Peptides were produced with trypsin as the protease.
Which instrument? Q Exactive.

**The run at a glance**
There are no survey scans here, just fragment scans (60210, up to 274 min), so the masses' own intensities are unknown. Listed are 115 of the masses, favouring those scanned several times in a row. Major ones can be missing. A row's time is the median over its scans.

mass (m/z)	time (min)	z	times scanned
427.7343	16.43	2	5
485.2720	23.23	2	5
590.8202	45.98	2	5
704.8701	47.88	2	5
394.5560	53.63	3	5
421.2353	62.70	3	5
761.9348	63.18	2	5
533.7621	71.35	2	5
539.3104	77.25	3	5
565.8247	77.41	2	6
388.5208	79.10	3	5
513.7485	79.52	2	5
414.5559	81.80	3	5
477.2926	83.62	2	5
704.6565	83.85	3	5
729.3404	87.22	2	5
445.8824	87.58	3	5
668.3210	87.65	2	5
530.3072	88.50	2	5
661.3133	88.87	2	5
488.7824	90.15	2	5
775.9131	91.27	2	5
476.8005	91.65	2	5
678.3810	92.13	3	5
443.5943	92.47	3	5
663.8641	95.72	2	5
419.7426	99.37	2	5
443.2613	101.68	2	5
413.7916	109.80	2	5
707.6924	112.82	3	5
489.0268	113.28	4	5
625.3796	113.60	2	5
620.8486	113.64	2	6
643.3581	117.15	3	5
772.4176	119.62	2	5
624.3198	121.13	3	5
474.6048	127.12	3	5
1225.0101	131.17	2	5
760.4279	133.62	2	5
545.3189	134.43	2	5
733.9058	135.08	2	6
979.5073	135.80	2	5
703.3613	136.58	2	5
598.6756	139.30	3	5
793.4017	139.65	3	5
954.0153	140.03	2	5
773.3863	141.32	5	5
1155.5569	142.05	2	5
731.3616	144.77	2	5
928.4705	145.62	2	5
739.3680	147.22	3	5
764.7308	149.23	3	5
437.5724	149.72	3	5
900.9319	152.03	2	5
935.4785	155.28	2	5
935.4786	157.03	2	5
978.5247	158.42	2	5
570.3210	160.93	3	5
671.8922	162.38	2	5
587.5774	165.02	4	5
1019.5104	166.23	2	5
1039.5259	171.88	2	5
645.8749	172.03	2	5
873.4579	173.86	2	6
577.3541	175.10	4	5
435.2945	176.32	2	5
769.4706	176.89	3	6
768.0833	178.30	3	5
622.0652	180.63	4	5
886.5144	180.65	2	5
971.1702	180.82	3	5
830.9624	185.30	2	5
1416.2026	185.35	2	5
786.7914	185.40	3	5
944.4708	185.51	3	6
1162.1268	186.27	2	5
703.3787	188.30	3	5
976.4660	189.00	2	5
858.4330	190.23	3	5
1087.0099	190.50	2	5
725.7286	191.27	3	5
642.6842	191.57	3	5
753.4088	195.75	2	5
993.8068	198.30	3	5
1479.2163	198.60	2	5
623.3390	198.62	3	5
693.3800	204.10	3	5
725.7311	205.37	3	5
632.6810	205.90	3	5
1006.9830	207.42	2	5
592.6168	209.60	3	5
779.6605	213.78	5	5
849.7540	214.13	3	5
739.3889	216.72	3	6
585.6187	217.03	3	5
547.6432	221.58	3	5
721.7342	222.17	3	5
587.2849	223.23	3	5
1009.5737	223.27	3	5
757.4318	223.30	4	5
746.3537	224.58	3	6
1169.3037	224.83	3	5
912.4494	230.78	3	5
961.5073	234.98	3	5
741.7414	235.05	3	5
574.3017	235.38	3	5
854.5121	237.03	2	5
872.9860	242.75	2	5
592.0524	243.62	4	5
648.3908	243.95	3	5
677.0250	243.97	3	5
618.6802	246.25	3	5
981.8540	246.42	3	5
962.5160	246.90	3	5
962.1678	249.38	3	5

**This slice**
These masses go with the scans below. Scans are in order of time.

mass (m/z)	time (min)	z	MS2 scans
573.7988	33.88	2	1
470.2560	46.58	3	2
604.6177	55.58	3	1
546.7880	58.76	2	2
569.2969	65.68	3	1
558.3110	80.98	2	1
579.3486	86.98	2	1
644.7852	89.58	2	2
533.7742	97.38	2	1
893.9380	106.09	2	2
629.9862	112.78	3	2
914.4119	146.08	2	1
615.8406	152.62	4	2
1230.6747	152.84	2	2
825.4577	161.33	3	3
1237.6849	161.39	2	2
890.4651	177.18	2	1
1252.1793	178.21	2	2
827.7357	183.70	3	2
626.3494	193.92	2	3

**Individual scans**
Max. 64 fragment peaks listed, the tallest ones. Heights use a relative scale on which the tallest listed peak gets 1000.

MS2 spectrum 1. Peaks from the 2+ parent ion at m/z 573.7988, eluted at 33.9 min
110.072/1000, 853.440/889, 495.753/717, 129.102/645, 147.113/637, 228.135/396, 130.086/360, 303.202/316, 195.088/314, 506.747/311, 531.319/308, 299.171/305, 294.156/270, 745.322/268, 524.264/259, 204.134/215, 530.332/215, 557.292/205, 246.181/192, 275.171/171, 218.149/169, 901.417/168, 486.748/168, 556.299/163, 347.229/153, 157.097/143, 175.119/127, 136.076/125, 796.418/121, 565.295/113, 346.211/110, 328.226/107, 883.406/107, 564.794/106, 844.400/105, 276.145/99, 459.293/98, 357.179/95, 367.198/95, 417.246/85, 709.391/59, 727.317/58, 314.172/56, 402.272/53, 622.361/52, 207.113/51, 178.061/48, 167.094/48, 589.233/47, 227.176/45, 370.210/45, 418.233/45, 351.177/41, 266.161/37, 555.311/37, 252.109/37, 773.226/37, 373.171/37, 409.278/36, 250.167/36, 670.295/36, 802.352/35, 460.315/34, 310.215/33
Peaks accounted for: y1 +K (147.113) | y2 +V (246.181) | y3 +G (303.202) | y4 +V (402.272) | y5 +G (459.293) | y6 +Y (622.361) | y7 +S (709.391) | y8 +S (796.418) | y9 +G (853.440) | y10^2+ +H (495.753) | y11^2+ +G (524.264) | b2 +VG (157.097) | b3 +H (294.156) | b4 +G (351.177) | b8 (745.322) | b8^2+ (373.171) | b9 +V (844.400) | b10 +G (901.417) | y1-17 (130.086) | y10-18^2+ (486.748) | b3-18 (276.145) | b7-18 (670.295) | b8-18 (727.317) | b10-18 (883.406) | a2 (129.102) | a3 (266.161) | precursor-18^2+ (564.794) | int GH-28 (167.094) | int GH (195.088) | int GHG (252.109) | imm. H (110.072) | imm. Y (136.076) | precursor-18^2+ isotope (565.295)
Shortlist:
  VGHGSSYGVGVK - 0.99

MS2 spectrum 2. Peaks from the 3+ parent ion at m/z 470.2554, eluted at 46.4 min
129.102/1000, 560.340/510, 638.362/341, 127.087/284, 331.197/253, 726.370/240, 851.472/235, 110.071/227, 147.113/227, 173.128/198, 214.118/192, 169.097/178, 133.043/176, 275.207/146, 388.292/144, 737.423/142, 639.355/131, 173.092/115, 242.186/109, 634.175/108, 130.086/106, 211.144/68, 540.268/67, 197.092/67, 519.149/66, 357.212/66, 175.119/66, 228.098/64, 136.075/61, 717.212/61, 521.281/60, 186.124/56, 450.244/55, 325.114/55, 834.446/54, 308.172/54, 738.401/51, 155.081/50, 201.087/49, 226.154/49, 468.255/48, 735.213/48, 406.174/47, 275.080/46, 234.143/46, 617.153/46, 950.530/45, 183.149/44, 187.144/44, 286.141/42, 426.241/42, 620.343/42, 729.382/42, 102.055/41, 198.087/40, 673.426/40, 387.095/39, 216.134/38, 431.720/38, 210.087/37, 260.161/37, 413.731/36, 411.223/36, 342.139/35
Peaks accounted for: y1 +K (147.113) | y2 +S (234.143) | y3 +P (331.197) | y4 +H (468.255) | y6 +GI (638.362) | y7 +V (737.423) | y8 +N (851.472) | y8^2+ (426.241) | y9 +V (950.530) | b2 +VN (214.118) | y1-18 (129.102) | y1-17 (130.086) | y2-18 (216.134) | y4-18 (450.244) | y6-18 (620.343) | y8-17 (834.446) | b2-17 (197.092) | a2 (186.124) | int GIH (308.172) | imm. H (110.071)
Shortlist:
  VNGSTVNVGIHPSK - 0.99
Apparently also in the isolation window: C(cam)NEDDTIGDLKK, 3+, precursor 469.89. Ions: b2 (275.080) | y2 (275.207) | y3 (388.292) | b4 (519.149) | y5 (560.340) | b5 (634.175) | y6 (673.426)

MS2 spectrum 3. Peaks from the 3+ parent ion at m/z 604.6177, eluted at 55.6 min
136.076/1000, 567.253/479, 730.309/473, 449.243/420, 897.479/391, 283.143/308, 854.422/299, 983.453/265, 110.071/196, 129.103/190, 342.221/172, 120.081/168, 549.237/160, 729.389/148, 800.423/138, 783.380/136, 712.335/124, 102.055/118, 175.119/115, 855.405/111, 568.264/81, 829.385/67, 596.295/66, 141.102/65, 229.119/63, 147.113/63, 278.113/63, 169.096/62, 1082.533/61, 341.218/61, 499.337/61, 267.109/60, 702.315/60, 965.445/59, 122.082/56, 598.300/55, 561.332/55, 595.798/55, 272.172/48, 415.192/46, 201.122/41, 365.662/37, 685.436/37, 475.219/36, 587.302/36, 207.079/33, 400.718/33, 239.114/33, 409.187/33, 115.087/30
Peaks accounted for: y1 +K (147.113) | y4 +C(cam)YK (598.300) | y5 +N (712.335) | y6 +A (783.380) | y7 +A (854.422) | y8 +E (983.453) | y9 +V (1082.533) | b2 +HE (267.109) | b4 +AA (409.187) | b6 +SA (567.253) | b7 +Y (730.309) | b7^2+ (365.662) | b8 +V (829.385) | b8^2+ (415.192) | y1-18 (129.103) | y8-18 (965.445) | b6-18 (549.237) | a2 (239.114) | int VE-28 (201.122) | int VE (229.119) | imm. E (102.055) | imm. H (110.071) | imm. Y (136.076)
Shortlist:
  HEAASAYVEAANC(cam)YKK - 0.99
Apparently also in the isolation window: FYPADDVKPR, 2+, precursor 604.31. Ions: y1 (175.119) | y2 (272.172) | y4 (499.337) | y6 (729.389) | y7 (800.423) | y8 (897.479)

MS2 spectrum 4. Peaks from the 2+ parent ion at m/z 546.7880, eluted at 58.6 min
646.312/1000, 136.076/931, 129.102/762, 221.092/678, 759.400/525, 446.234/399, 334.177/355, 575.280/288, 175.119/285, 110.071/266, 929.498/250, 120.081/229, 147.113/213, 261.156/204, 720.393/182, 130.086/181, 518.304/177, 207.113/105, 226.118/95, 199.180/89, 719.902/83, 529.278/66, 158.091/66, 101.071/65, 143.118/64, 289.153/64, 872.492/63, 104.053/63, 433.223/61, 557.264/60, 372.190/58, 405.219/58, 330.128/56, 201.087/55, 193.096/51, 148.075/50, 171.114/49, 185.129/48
Peaks accounted for: no assignments
Shortlist: no peptide assigned

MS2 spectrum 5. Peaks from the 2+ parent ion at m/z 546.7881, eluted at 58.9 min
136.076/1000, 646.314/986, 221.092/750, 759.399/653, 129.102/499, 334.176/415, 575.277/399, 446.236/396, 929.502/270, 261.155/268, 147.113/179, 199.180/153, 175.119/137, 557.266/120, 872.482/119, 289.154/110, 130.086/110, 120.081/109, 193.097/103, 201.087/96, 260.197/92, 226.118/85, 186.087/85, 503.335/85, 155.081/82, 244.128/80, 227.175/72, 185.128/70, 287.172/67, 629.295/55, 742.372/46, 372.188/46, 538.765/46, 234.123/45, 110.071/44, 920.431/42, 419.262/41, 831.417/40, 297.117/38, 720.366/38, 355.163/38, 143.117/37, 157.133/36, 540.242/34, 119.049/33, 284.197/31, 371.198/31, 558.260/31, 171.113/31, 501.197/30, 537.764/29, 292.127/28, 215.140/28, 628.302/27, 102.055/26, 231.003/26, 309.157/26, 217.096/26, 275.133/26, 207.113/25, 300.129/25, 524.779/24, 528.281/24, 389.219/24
Peaks accounted for: no assignments
Shortlist: unknown

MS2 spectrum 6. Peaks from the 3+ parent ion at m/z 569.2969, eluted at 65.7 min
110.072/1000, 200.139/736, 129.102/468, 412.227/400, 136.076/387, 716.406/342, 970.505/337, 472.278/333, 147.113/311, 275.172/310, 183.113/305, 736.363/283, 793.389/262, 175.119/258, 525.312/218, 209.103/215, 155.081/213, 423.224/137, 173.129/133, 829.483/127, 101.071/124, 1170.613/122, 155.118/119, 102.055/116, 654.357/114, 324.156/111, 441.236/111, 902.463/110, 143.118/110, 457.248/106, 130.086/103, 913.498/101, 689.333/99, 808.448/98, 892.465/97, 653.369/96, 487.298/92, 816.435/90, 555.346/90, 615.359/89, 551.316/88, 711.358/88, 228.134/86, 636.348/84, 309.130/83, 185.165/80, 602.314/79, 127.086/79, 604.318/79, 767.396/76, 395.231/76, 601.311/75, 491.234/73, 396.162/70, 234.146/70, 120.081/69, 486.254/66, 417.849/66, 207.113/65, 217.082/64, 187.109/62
Peaks accounted for: y1 +K (147.113) | y3 +AG (275.172) | y4 +H (412.227) | y5 +I (525.312) | y6 +Q (653.369) | y7 +Y (816.435) | y8 +P (913.498) | y8^2+ (457.248) | y9 +G (970.505) | y11 +SI (1170.613) | y12^2+ +H (654.357) | b2 +NL (228.134) | b7 (736.363) | b8 +G (793.389) | y1-18 (129.102) | y1-17 (130.086) | y2-17 (187.109) | y6-17 (636.348) | a2 (200.139) | int GP-28 (127.086) | int GP (155.081) | int HA (209.103) | int NGH (309.130) | int NGHS (396.162) | imm. Q (101.071) | imm. H (110.072) | imm. Y (136.076)
Shortlist:
  NLNGHSIGPYQIHAGK - 0.99

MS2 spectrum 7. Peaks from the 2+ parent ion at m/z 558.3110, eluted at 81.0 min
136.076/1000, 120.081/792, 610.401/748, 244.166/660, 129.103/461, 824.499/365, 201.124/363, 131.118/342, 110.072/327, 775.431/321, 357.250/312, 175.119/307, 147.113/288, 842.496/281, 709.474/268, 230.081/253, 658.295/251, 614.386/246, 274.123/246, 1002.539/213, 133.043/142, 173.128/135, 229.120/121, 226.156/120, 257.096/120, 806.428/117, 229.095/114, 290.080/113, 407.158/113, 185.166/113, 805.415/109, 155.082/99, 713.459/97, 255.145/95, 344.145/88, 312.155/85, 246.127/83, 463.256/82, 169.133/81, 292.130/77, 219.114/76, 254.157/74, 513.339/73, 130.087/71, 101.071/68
Peaks accounted for: y1 +K (147.113) | y2 +P (244.166) | y3 +L (357.250) | y5 +GV (513.339) | y6 +T (614.386) | y7 +V (713.459) | y8 +E (842.496) | y9 +C(cam) (1002.539) | b2 +IC(cam) (274.123) | y1-18 (129.103) | y1-17 (130.087) | y2-18 (226.156) | y8-18 (824.499) | a2 (246.127) | imm. C(cam) (133.043)
Shortlist:
  IC(cam)EVTGVLPK - 0.99

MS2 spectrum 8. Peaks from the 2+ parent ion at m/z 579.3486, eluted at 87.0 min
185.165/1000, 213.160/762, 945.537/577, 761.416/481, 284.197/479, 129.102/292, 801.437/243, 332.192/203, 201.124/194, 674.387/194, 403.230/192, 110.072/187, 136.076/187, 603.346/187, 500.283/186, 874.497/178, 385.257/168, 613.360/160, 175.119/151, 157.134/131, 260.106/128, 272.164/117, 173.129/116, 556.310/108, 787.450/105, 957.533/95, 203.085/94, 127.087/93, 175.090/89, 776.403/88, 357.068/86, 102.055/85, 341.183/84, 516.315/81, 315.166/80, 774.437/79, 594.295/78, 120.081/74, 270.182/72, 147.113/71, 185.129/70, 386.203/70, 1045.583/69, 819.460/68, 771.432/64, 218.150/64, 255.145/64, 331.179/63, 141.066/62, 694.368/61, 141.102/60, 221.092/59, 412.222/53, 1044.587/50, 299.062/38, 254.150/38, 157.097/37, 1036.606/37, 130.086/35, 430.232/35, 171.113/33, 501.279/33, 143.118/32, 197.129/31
Peaks accounted for: y1 +K (147.113) | y2 +A (218.150) | y3 +N (332.192) | y4 +A (403.230) | y5 +L (516.315) | y6 +S (603.346) | y7 +A (674.387) | y8 +S (761.416) | y9 +L (874.497) | y10 +A (945.537) | b2 +IV (213.160) | b3 +A (284.197) | y1-18 (129.102) | y1-17 (130.086) | y2-17 (201.124) | y3-17 (315.166) | y4-17 (386.203) | a2 (185.165) | int VA-28 (143.118) | int AL-28 (157.134) | int VA (171.113) | int AL (185.129)
Shortlist:
  IVALSASLANAK - 0.99

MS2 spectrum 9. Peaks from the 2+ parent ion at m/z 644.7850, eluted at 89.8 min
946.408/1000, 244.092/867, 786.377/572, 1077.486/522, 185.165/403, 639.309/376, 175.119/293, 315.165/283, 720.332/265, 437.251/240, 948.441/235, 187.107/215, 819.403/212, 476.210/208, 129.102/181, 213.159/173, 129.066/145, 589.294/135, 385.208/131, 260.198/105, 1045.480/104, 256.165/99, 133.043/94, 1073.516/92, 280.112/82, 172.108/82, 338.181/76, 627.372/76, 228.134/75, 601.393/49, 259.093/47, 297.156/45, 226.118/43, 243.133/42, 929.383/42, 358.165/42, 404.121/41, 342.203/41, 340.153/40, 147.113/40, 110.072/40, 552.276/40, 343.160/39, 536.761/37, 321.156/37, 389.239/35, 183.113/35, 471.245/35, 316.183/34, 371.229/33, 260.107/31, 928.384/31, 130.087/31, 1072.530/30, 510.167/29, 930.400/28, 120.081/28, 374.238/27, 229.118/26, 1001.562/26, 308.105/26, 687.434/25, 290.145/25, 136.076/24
Peaks accounted for: y1 +R (175.119) | y2 +Y (338.181) | y3 +V (437.251) | y4 +D (552.276) | y5 +S (639.309) | y6 +F (786.377) | y7 +C(cam) (946.408) | y8 +V (1045.480) | b2 +AG (129.066) | b3 +D (244.092) | b4 +V (343.160) | y2-17 (321.156) | y7-17 (929.383) | a4 (315.165) | int VC(cam) (260.107) | int C(cam)F-28 (280.112) | int C(cam)F (308.105) | int C(cam)FSD (510.167) | imm. F (120.081) | imm. C(cam) (133.043) | imm. Y (136.076)
Shortlist:
  AGDVC(cam)FSDVYR - 0.99

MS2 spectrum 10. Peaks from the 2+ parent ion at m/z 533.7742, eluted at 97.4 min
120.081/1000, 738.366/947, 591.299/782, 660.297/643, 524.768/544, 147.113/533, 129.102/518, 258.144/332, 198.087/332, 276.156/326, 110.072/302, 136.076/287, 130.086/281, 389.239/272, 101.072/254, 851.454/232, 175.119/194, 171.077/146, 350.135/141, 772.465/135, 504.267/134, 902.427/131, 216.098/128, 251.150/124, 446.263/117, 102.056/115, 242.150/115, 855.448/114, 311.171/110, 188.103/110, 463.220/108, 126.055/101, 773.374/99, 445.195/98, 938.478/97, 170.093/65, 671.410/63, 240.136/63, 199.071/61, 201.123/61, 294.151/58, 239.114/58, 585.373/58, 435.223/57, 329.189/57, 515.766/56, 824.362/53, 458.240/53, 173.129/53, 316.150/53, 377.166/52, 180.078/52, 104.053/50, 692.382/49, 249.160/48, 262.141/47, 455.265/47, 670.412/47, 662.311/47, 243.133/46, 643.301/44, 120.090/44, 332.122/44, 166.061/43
Peaks accounted for: y1 +K (147.113) | y2 +E (276.156) | y3 +L (389.239) | y4 +D (504.267) | y5 +S (591.299) | y6 +F (738.366) | y7 +I (851.454) | y8 +S (938.478) | b2 +QS (216.098) | y1-18 (129.102) | y1-17 (130.086) | y2-18 (258.144) | b2-18 (198.087) | b2-17 (199.071) | b3-18 (311.171) | b4-18 (458.240) | b6-18 (660.297) | b8-18 (902.427) | a1 (101.072) | a2 (188.103) | precursor-18^2+ (524.768) | int SI-28 (173.129) | int SI (201.123) | int LE (243.133) | int SDL (316.150) | int FSD-18 (332.122) | int FSD (350.135) | int SIFS (435.223) | int SDLE (445.195) | int IFSD (463.220) | imm. E (102.056) | imm. F (120.081)
Shortlist:
  QSIFSDLEK - 0.99

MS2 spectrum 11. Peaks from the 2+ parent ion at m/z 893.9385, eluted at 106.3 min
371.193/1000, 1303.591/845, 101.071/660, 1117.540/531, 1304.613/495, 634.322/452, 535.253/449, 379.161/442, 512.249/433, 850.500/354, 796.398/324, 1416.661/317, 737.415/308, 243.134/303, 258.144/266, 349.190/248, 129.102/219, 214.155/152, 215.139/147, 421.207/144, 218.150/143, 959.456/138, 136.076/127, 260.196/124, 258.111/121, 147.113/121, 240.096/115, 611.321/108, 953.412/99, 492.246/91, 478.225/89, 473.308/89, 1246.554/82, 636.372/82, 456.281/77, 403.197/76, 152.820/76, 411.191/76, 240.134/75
Peaks accounted for: y1 +K (147.113) | y2 +A (218.150) | y3 +M (349.190) | y4 +Y (512.249) | y5 +V (611.321) | y7 +GQ (796.398) | y8 +Y (959.456) | y10 +GT (1117.540) | y11 +E (1246.554) | y12 +G (1303.591) | y13 +I (1416.661) | b2 +LE (243.134) | b3 +Q (371.193) | y1-18 (129.102) | a2 (215.139) | int GTYG (379.161) | imm. Q (101.071) | imm. Y (136.076)
Shortlist:
  LEQIGEGTYGQVYMAK - 0.99

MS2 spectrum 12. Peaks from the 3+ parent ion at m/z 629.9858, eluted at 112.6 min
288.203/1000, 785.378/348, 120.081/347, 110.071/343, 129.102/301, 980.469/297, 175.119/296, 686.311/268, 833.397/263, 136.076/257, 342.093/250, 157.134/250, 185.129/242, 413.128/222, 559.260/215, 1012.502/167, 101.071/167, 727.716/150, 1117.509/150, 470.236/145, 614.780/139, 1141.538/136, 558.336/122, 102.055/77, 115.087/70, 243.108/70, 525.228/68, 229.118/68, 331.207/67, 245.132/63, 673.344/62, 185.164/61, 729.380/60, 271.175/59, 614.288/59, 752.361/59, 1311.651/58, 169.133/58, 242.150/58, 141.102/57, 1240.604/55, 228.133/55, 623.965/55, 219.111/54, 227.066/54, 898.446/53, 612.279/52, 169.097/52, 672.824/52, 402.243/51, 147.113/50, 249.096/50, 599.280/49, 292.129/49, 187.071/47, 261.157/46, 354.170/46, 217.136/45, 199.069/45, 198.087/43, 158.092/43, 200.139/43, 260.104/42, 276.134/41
Peaks accounted for: y1 +K (147.113) | y4 +HGE (470.236) | y5 +E (599.280) | y6 +S (686.311) | y7 +V (785.378) | y8 +I (898.446) | y9 +N (1012.502) | y10 +E (1141.538) | y11 +V (1240.604) | y12 +A (1311.651) | b2 +LA (185.129) | y1-18 (129.102) | b8-18 (729.380) | a2 (157.134) | int GFA (276.134) | int SGF (292.129) | imm. E (102.055) | imm. H (110.071) | imm. F (120.081)
Shortlist:
  LATSGFAVENIVSEHGEK - 0.99

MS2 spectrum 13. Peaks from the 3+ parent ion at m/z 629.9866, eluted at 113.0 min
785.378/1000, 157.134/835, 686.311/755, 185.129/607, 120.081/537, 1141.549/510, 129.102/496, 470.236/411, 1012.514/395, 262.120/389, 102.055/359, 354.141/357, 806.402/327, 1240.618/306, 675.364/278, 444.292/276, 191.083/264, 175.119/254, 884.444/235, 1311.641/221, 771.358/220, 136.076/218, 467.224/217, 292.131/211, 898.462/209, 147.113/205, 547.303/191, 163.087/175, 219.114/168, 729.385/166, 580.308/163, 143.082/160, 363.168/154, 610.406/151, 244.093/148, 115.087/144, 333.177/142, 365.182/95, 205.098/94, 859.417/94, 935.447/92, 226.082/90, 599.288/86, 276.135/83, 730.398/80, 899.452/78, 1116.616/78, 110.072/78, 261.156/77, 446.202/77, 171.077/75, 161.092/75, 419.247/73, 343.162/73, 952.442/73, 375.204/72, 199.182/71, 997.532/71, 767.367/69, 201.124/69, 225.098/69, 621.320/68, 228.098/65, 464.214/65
Same precursor as scan 12 and at about the same time. Shared peaks include scan 12's y1, y4, y6, y7, y8, y9, y10 and y11.
Peaks accounted for: y1 +K (147.113) | y3 +GE (333.177) | y4 +H (470.236) | y6 +SE (686.311) | y7 +V (785.378) | y8 +I (898.462) | y9 +N (1012.514) | y10 +E (1141.549) | y11 +V (1240.618) | b2 +LA (185.129) | y1-18 (129.102) | y7-18 (767.367) | a2 (157.134) | int GF (205.098) | int FA (219.114) | int EN-18 (226.082) | int EN (244.093) | int GFA (276.135) | int SGF (292.131) | int VEN (343.162) | int SEH (354.141) | int SGFA (363.168) | int GFAV (375.204) | imm. E (102.055) | imm. H (110.072) | imm. F (120.081)
Shortlist:
  LATSGFAVENIVSEHGEK - 0.99

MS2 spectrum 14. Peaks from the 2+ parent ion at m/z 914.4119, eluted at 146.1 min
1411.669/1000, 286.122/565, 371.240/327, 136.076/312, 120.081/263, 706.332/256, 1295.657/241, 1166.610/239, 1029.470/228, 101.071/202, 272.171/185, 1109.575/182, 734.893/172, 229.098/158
Peaks accounted for: y2 +PR (272.171) | y3 +V (371.240) | y8 (1029.470) | y12 (1411.669) | y12^2+ (706.332) | b2 +MP (229.098) | b3 +G (286.122)
Shortlist:
  MPGMPGLDNDNWEVPR - 0.90

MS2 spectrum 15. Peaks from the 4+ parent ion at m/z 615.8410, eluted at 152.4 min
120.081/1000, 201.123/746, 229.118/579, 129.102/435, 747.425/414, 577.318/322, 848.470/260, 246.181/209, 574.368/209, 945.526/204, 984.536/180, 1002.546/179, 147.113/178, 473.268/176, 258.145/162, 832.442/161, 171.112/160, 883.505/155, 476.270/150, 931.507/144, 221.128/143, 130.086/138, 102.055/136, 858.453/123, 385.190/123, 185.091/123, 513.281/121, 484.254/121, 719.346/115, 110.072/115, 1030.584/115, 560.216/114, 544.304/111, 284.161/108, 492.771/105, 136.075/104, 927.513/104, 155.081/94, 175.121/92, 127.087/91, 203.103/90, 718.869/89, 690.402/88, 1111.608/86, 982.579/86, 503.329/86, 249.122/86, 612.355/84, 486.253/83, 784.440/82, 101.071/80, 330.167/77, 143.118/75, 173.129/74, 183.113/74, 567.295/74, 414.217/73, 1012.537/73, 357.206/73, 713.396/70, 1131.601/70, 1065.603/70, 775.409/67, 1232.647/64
Peaks accounted for: y1 +K (147.113) | y2 +V (246.181) | y4 +TE (476.270) | y5 +T (577.318) | y6 +L (690.402) | y7 +G (747.425) | y8 +T (848.470) | y9 +P (945.526) | y9^2+ (473.268) | y10 +G (1002.546) | y18^2+ (931.507) | b2 +VE (229.118) | b3 +T (330.167) | b5 +GV (486.253) | b11 (1111.608) | y1-18 (129.102) | y1-17 (130.086) | y9-18 (927.513) | y10-18 (984.536) | y10-18^2+ (492.771) | y11-18 (1131.601) | y12-18 (1232.647) | y17-18^2+ (858.453) | a2 (201.123) | int PG-28 (127.087) | int GL-28 (143.118) | int PG (155.081) | int GL (171.112) | int TT-18 (185.091) | int TT (203.103) | int TF-28 (221.128) | int TF (249.122) | int TGV (258.145) | int PGMV (385.190) | int KPGM (414.217) | int PGMVV (484.254) | imm. E (102.055) | imm. F (120.081)
Shortlist:
  VETGVIKPGMVVTFGPTGLTTEVK - 0.99

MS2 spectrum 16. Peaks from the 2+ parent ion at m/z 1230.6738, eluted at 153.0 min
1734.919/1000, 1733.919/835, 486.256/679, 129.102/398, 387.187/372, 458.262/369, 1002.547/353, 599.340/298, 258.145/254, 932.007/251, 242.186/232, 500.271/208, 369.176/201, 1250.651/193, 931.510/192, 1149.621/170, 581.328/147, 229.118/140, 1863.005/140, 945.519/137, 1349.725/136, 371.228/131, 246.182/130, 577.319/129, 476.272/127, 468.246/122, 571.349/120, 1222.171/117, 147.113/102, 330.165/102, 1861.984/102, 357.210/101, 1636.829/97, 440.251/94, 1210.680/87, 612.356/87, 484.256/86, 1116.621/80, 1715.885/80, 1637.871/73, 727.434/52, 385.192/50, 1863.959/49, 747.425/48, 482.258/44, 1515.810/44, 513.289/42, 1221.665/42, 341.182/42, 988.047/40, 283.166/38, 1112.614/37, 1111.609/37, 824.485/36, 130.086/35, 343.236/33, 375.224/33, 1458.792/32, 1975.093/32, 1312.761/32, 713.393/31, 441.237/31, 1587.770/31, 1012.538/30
Same neutral mass as scan 15, at another charge. Recurring here: scan 15's y1, y2, y4, y5, y7, y9, y10 and y18^2+.
Peaks accounted for: y1 +K (147.113) | y2 +V (246.182) | y3 +E (375.224) | y4 +T (476.272) | y5 +T (577.319) | y7 +GL (747.425) | y9 +PT (945.519) | y10 +G (1002.547) | y11 +F (1149.621) | y12 +T (1250.651) | y13 +V (1349.725) | y17 (1733.919) | y18 +K (1861.984) | y18^2+ (931.510) | y19 +I (1975.093) | y19^2+ (988.047) | y22^2+ +TGV (1116.621) | b2 +VE (229.118) | b3 +T (330.165) | b4 +G (387.187) | b5 +V (486.256) | b6 +I (599.340) | b7 +K (727.434) | b8 +P (824.485) | b10 +GM (1012.538) | b11 +V (1111.609) | b12 +V (1210.680) | b14 +TF (1458.792) | b15 +G (1515.810) | y1-18 (129.102) | y1-17 (130.086) | y3-18 (357.210) | y4-18 (458.262) | y17-18 (1715.885) | b4-18 (369.176) | b5-18 (468.246) | b6-18 (581.328) | precursor-18^2+ (1221.665) | precursor-17^2+ (1222.171) | int IK (242.186) | int TGV (258.145) | int TGVI (371.228) | int PGMV (385.192) | int PGMVV (484.256) | y18^2+ isotope (932.007) | b11 isotope (1112.614) | y17 isotope (1734.919)
Shortlist:
  VETGVIKPGMVVTFGPTGLTTEVK - 0.99

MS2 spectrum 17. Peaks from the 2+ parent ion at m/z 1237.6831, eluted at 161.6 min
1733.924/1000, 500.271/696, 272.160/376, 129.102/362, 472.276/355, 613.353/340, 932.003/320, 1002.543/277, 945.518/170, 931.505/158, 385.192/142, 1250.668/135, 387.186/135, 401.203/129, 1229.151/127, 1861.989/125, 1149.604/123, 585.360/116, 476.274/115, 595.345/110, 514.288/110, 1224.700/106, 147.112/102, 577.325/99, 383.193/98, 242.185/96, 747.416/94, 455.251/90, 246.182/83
Against scan 15, the neutral mass is about 14.02 Da heavier. Shared peaks include that scan's y1, y2, y4, y5, y7, y9, y10 and y18^2+. Moved by the same mass: scan 15's b5 to 500.271.
Peaks accounted for: y1 +K (147.112) | y2 +V (246.182) | y4 +TE (476.274) | y5 +T (577.325) | y7 +GL (747.416) | y9 +PT (945.518) | y10 +G (1002.543) | y11 +F (1149.604) | y12 +T (1250.668) | y17 (1733.924) | y18 +K (1861.989) | y18^2+ (931.505) | b4 (401.203) | b5 +V (500.271) | b6 +I (613.353) | b12 (1224.700) | y1-18 (129.102) | b4-18 (383.193) | b6-18 (595.345) | a5 (472.276) | a6 (585.360) | precursor-17^2+ (1229.151) | int IK (242.185) | int TGL (272.160) | int PGMV (385.192) | y18^2+ isotope (932.003)
Shortlist:
  VE(me)TGVIKPGMVVTFGPTGLTTEVK - 0.85
  another sequence or form - 0.15

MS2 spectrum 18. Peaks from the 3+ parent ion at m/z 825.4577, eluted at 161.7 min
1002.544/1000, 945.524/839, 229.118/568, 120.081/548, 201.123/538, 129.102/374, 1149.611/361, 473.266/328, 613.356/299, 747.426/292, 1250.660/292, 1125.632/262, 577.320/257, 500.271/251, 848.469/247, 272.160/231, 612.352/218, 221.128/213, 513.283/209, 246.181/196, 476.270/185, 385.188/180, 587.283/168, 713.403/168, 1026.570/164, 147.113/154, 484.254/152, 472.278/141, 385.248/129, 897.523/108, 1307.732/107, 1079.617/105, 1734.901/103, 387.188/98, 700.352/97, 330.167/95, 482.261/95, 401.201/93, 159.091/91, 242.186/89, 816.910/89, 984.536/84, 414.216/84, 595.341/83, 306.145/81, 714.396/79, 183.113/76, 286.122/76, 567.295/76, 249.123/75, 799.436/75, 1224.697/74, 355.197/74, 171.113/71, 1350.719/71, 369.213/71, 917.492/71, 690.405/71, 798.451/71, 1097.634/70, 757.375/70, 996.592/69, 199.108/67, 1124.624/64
Peaks accounted for: no assignments
Shortlist: not identified

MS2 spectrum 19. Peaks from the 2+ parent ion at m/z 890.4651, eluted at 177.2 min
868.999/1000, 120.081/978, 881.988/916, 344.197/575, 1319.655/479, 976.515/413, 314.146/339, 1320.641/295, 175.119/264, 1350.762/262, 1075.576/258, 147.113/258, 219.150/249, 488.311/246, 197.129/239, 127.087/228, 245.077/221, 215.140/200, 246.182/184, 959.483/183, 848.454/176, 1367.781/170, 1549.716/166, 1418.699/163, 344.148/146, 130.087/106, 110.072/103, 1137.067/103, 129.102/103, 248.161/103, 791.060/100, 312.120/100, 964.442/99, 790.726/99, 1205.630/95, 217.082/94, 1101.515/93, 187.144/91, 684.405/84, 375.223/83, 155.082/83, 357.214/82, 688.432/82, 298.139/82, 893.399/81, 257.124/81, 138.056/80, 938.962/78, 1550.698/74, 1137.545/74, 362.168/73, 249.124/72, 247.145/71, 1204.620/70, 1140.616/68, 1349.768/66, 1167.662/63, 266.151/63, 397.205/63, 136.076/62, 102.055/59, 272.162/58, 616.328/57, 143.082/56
Peaks accounted for: y1 +K (147.113) | y2 +V (246.182) | y3 +E (375.223) | y4 +L (488.311) | y6 +TV (688.432) | y7 +C(cam) (848.454) | y8 +Q (976.515) | y9 +V (1075.576) | y10 +E (1204.620) | y11 +D (1319.655) | y12 +V (1418.699) | b2 +LT (215.140) | y1-18 (129.102) | y1-17 (130.087) | y3-18 (357.214) | y8-17 (959.483) | b2-18 (197.129) | b3-18 (344.197) | a2 (187.144) | int DE-28 (217.082) | int FV-28 (219.150) | int DE (245.077) | int FV (247.145) | int TF (249.124) | int VDE (344.148) | imm. E (102.055) | imm. F (120.081) | y10 isotope (1205.630)
Shortlist:
  LTFVDEVQC(cam)TVLEVK - 0.99

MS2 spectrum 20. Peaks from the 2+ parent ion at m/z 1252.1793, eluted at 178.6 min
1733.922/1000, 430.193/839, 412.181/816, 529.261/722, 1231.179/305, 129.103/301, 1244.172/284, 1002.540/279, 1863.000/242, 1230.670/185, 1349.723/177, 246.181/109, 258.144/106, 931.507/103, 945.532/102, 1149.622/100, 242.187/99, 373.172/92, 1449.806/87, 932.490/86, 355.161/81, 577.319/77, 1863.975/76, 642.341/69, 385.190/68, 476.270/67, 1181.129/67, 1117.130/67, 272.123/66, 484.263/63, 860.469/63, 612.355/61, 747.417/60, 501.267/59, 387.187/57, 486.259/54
Against scan 15, the neutral mass is about 43.01 Da heavier. Shared peaks include that scan's y2, y4, y5, y7, y9, y10 and y18^2+. Moved by the same mass: scan 15's b2 to 272.123, b3 to 373.172, b5 to 529.261.
Peaks accounted for: y2 +VK (246.181) | y4 +TE (476.270) | y5 +T (577.319) | y7 +GL (747.417) | y9 +PT (945.532) | y10 +G (1002.540) | y11 +F (1149.622) | y13 +VT (1349.723) | y17 (1733.922) | y18^2+ +K (931.507) | y23^2+ (1181.129) | b2 +(carb)-VE (272.123) | b3 +T (373.172) | b4 +G (430.193) | b5 +V (529.261) | b6 +I (642.341) | y1-18 (129.103) | b3-18 (355.161) | b4-18 (412.181) | a5 (501.267) | int IK (242.187) | int TGV (258.144) | int PGMV (385.190) | int ETGV (387.187)
Shortlist:
  (carb)-VETGVIKPGMVVTFGPTGLTTEVK - 0.90

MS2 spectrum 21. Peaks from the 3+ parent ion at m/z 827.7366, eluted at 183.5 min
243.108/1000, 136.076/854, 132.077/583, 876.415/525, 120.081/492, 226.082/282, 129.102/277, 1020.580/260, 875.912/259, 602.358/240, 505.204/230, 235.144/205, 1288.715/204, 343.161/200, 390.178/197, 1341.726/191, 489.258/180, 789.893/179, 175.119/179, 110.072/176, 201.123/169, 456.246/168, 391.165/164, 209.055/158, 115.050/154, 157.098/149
Peaks accounted for: y5 (489.258) | y6 +L (602.358) | y10 (1020.580) | y15^2+ (789.893) | y17^2+ +GD (875.912) | b2 +NQ (243.108) | b3 +F (390.178) | b4 +D (505.204) | y1-18 (129.102) | b2-17 (226.082) | int AAAE (343.161) | imm. H (110.072) | imm. F (120.081) | y17^2+ isotope (876.415)
Shortlist:
  NQFDLLGDVDNDDPAHLLAAAEK - 0.90

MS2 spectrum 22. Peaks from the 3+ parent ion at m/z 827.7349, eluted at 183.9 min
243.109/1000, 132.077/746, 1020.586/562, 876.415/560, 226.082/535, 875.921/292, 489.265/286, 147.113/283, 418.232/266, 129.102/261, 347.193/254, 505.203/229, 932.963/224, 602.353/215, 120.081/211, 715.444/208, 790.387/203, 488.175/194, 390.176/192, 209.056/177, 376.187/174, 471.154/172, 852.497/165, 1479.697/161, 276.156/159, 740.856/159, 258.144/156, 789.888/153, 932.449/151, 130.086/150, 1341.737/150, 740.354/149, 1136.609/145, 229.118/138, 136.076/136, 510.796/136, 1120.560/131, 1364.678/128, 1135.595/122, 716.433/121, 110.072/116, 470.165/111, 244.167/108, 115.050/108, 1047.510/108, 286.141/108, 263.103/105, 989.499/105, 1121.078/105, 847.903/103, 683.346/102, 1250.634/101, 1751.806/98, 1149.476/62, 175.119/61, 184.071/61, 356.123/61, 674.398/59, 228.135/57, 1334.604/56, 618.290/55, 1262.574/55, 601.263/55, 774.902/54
Same precursor as scan 21 and at about the same time. The peaks in common include that scan's b2, b3, b4, y5, y6, y10, y15^2+ and y17^2+.
Peaks accounted for: y1 +K (147.113) | y2 +E (276.156) | y3 +A (347.193) | y4 +A (418.232) | y5 +A (489.265) | y6 +L (602.353) | y7 +L (715.444) | y8 +H (852.497) | y10 +PA (1020.586) | y10^2+ (510.796) | y11 +D (1135.595) | y12 +D (1250.634) | y13 +N (1364.678) | y14 +D (1479.697) | y14^2+ (740.354) | y15^2+ +V (789.888) | y17^2+ +GD (875.921) | y18^2+ +L (932.449) | b2 +NQ (243.109) | b3 +F (390.176) | b4 +D (505.203) | b5 +L (618.290) | y1-18 (129.102) | y1-17 (130.086) | y2-18 (258.144) | b2-17 (226.082) | b4-17 (488.175) | b5-17 (601.263) | int DL (229.118) | int FD (263.103) | int LGD (286.141) | int FDL (376.187) | imm. H (110.072) | imm. F (120.081) | y14^2+ isotope (740.856) | y15^2+ isotope (790.387) | y17^2+ isotope (876.415) | y11 isotope (1136.609)
Shortlist:
  NQFDLLGDVDNDDPAHLLAAAEK - 0.99

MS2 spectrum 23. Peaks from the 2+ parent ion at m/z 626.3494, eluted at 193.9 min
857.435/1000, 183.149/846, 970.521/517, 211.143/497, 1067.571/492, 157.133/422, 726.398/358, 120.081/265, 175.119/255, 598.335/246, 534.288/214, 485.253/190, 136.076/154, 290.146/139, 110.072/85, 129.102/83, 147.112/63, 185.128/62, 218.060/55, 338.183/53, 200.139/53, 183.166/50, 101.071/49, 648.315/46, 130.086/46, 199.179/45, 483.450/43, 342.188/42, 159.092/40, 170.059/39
Peaks accounted for: y1 +R (175.119) | y2 +Y (338.183) | y3 +F (485.253) | y4 +L (598.335) | y5 +Q (726.398) | y6 +M (857.435) | y7 +I (970.521) | y8 +P (1067.571) | y8^2+ (534.288) | b2 +AI (185.128) | a2 (157.133) | int IP-28 (183.149) | int IP (211.143) | int PIM (342.188) | imm. Q (101.071) | imm. F (120.081) | imm. Y (136.076)
Shortlist:
  AIPIMQLFYR - 0.99

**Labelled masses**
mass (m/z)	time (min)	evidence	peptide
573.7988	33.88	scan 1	VGHGSSYGVGVK
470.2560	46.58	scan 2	VNGSTVNVGIHPSK
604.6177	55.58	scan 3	HEAASAYVEAANC(cam)YKK
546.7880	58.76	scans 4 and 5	unassigned
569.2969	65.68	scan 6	NLNGHSIGPYQIHAGK
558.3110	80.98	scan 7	IC(cam)EVTGVLPK
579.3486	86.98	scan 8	IVALSASLANAK
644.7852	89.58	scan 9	AGDVC(cam)FSDVYR
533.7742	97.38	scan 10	QSIFSDLEK
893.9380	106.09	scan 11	LEQIGEGTYGQVYMAK
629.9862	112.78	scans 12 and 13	LATSGFAVENIVSEHGEK
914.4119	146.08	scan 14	MPGMPGLDNDNWEVPR
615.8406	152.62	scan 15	VETGVIKPGMVVTFGPTGLTTEVK
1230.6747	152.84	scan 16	VETGVIKPGMVVTFGPTGLTTEVK
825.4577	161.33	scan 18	unassigned
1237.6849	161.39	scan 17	VE(me)TGVIKPGMVVTFGPTGLTTEVK
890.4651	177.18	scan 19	LTFVDEVQC(cam)TVLEVK
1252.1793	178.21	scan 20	(carb)-VETGVIKPGMVVTFGPTGLTTEVK
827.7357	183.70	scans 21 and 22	NQFDLLGDVDNDDPAHLLAAAEK
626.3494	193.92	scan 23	AIPIMQLFYR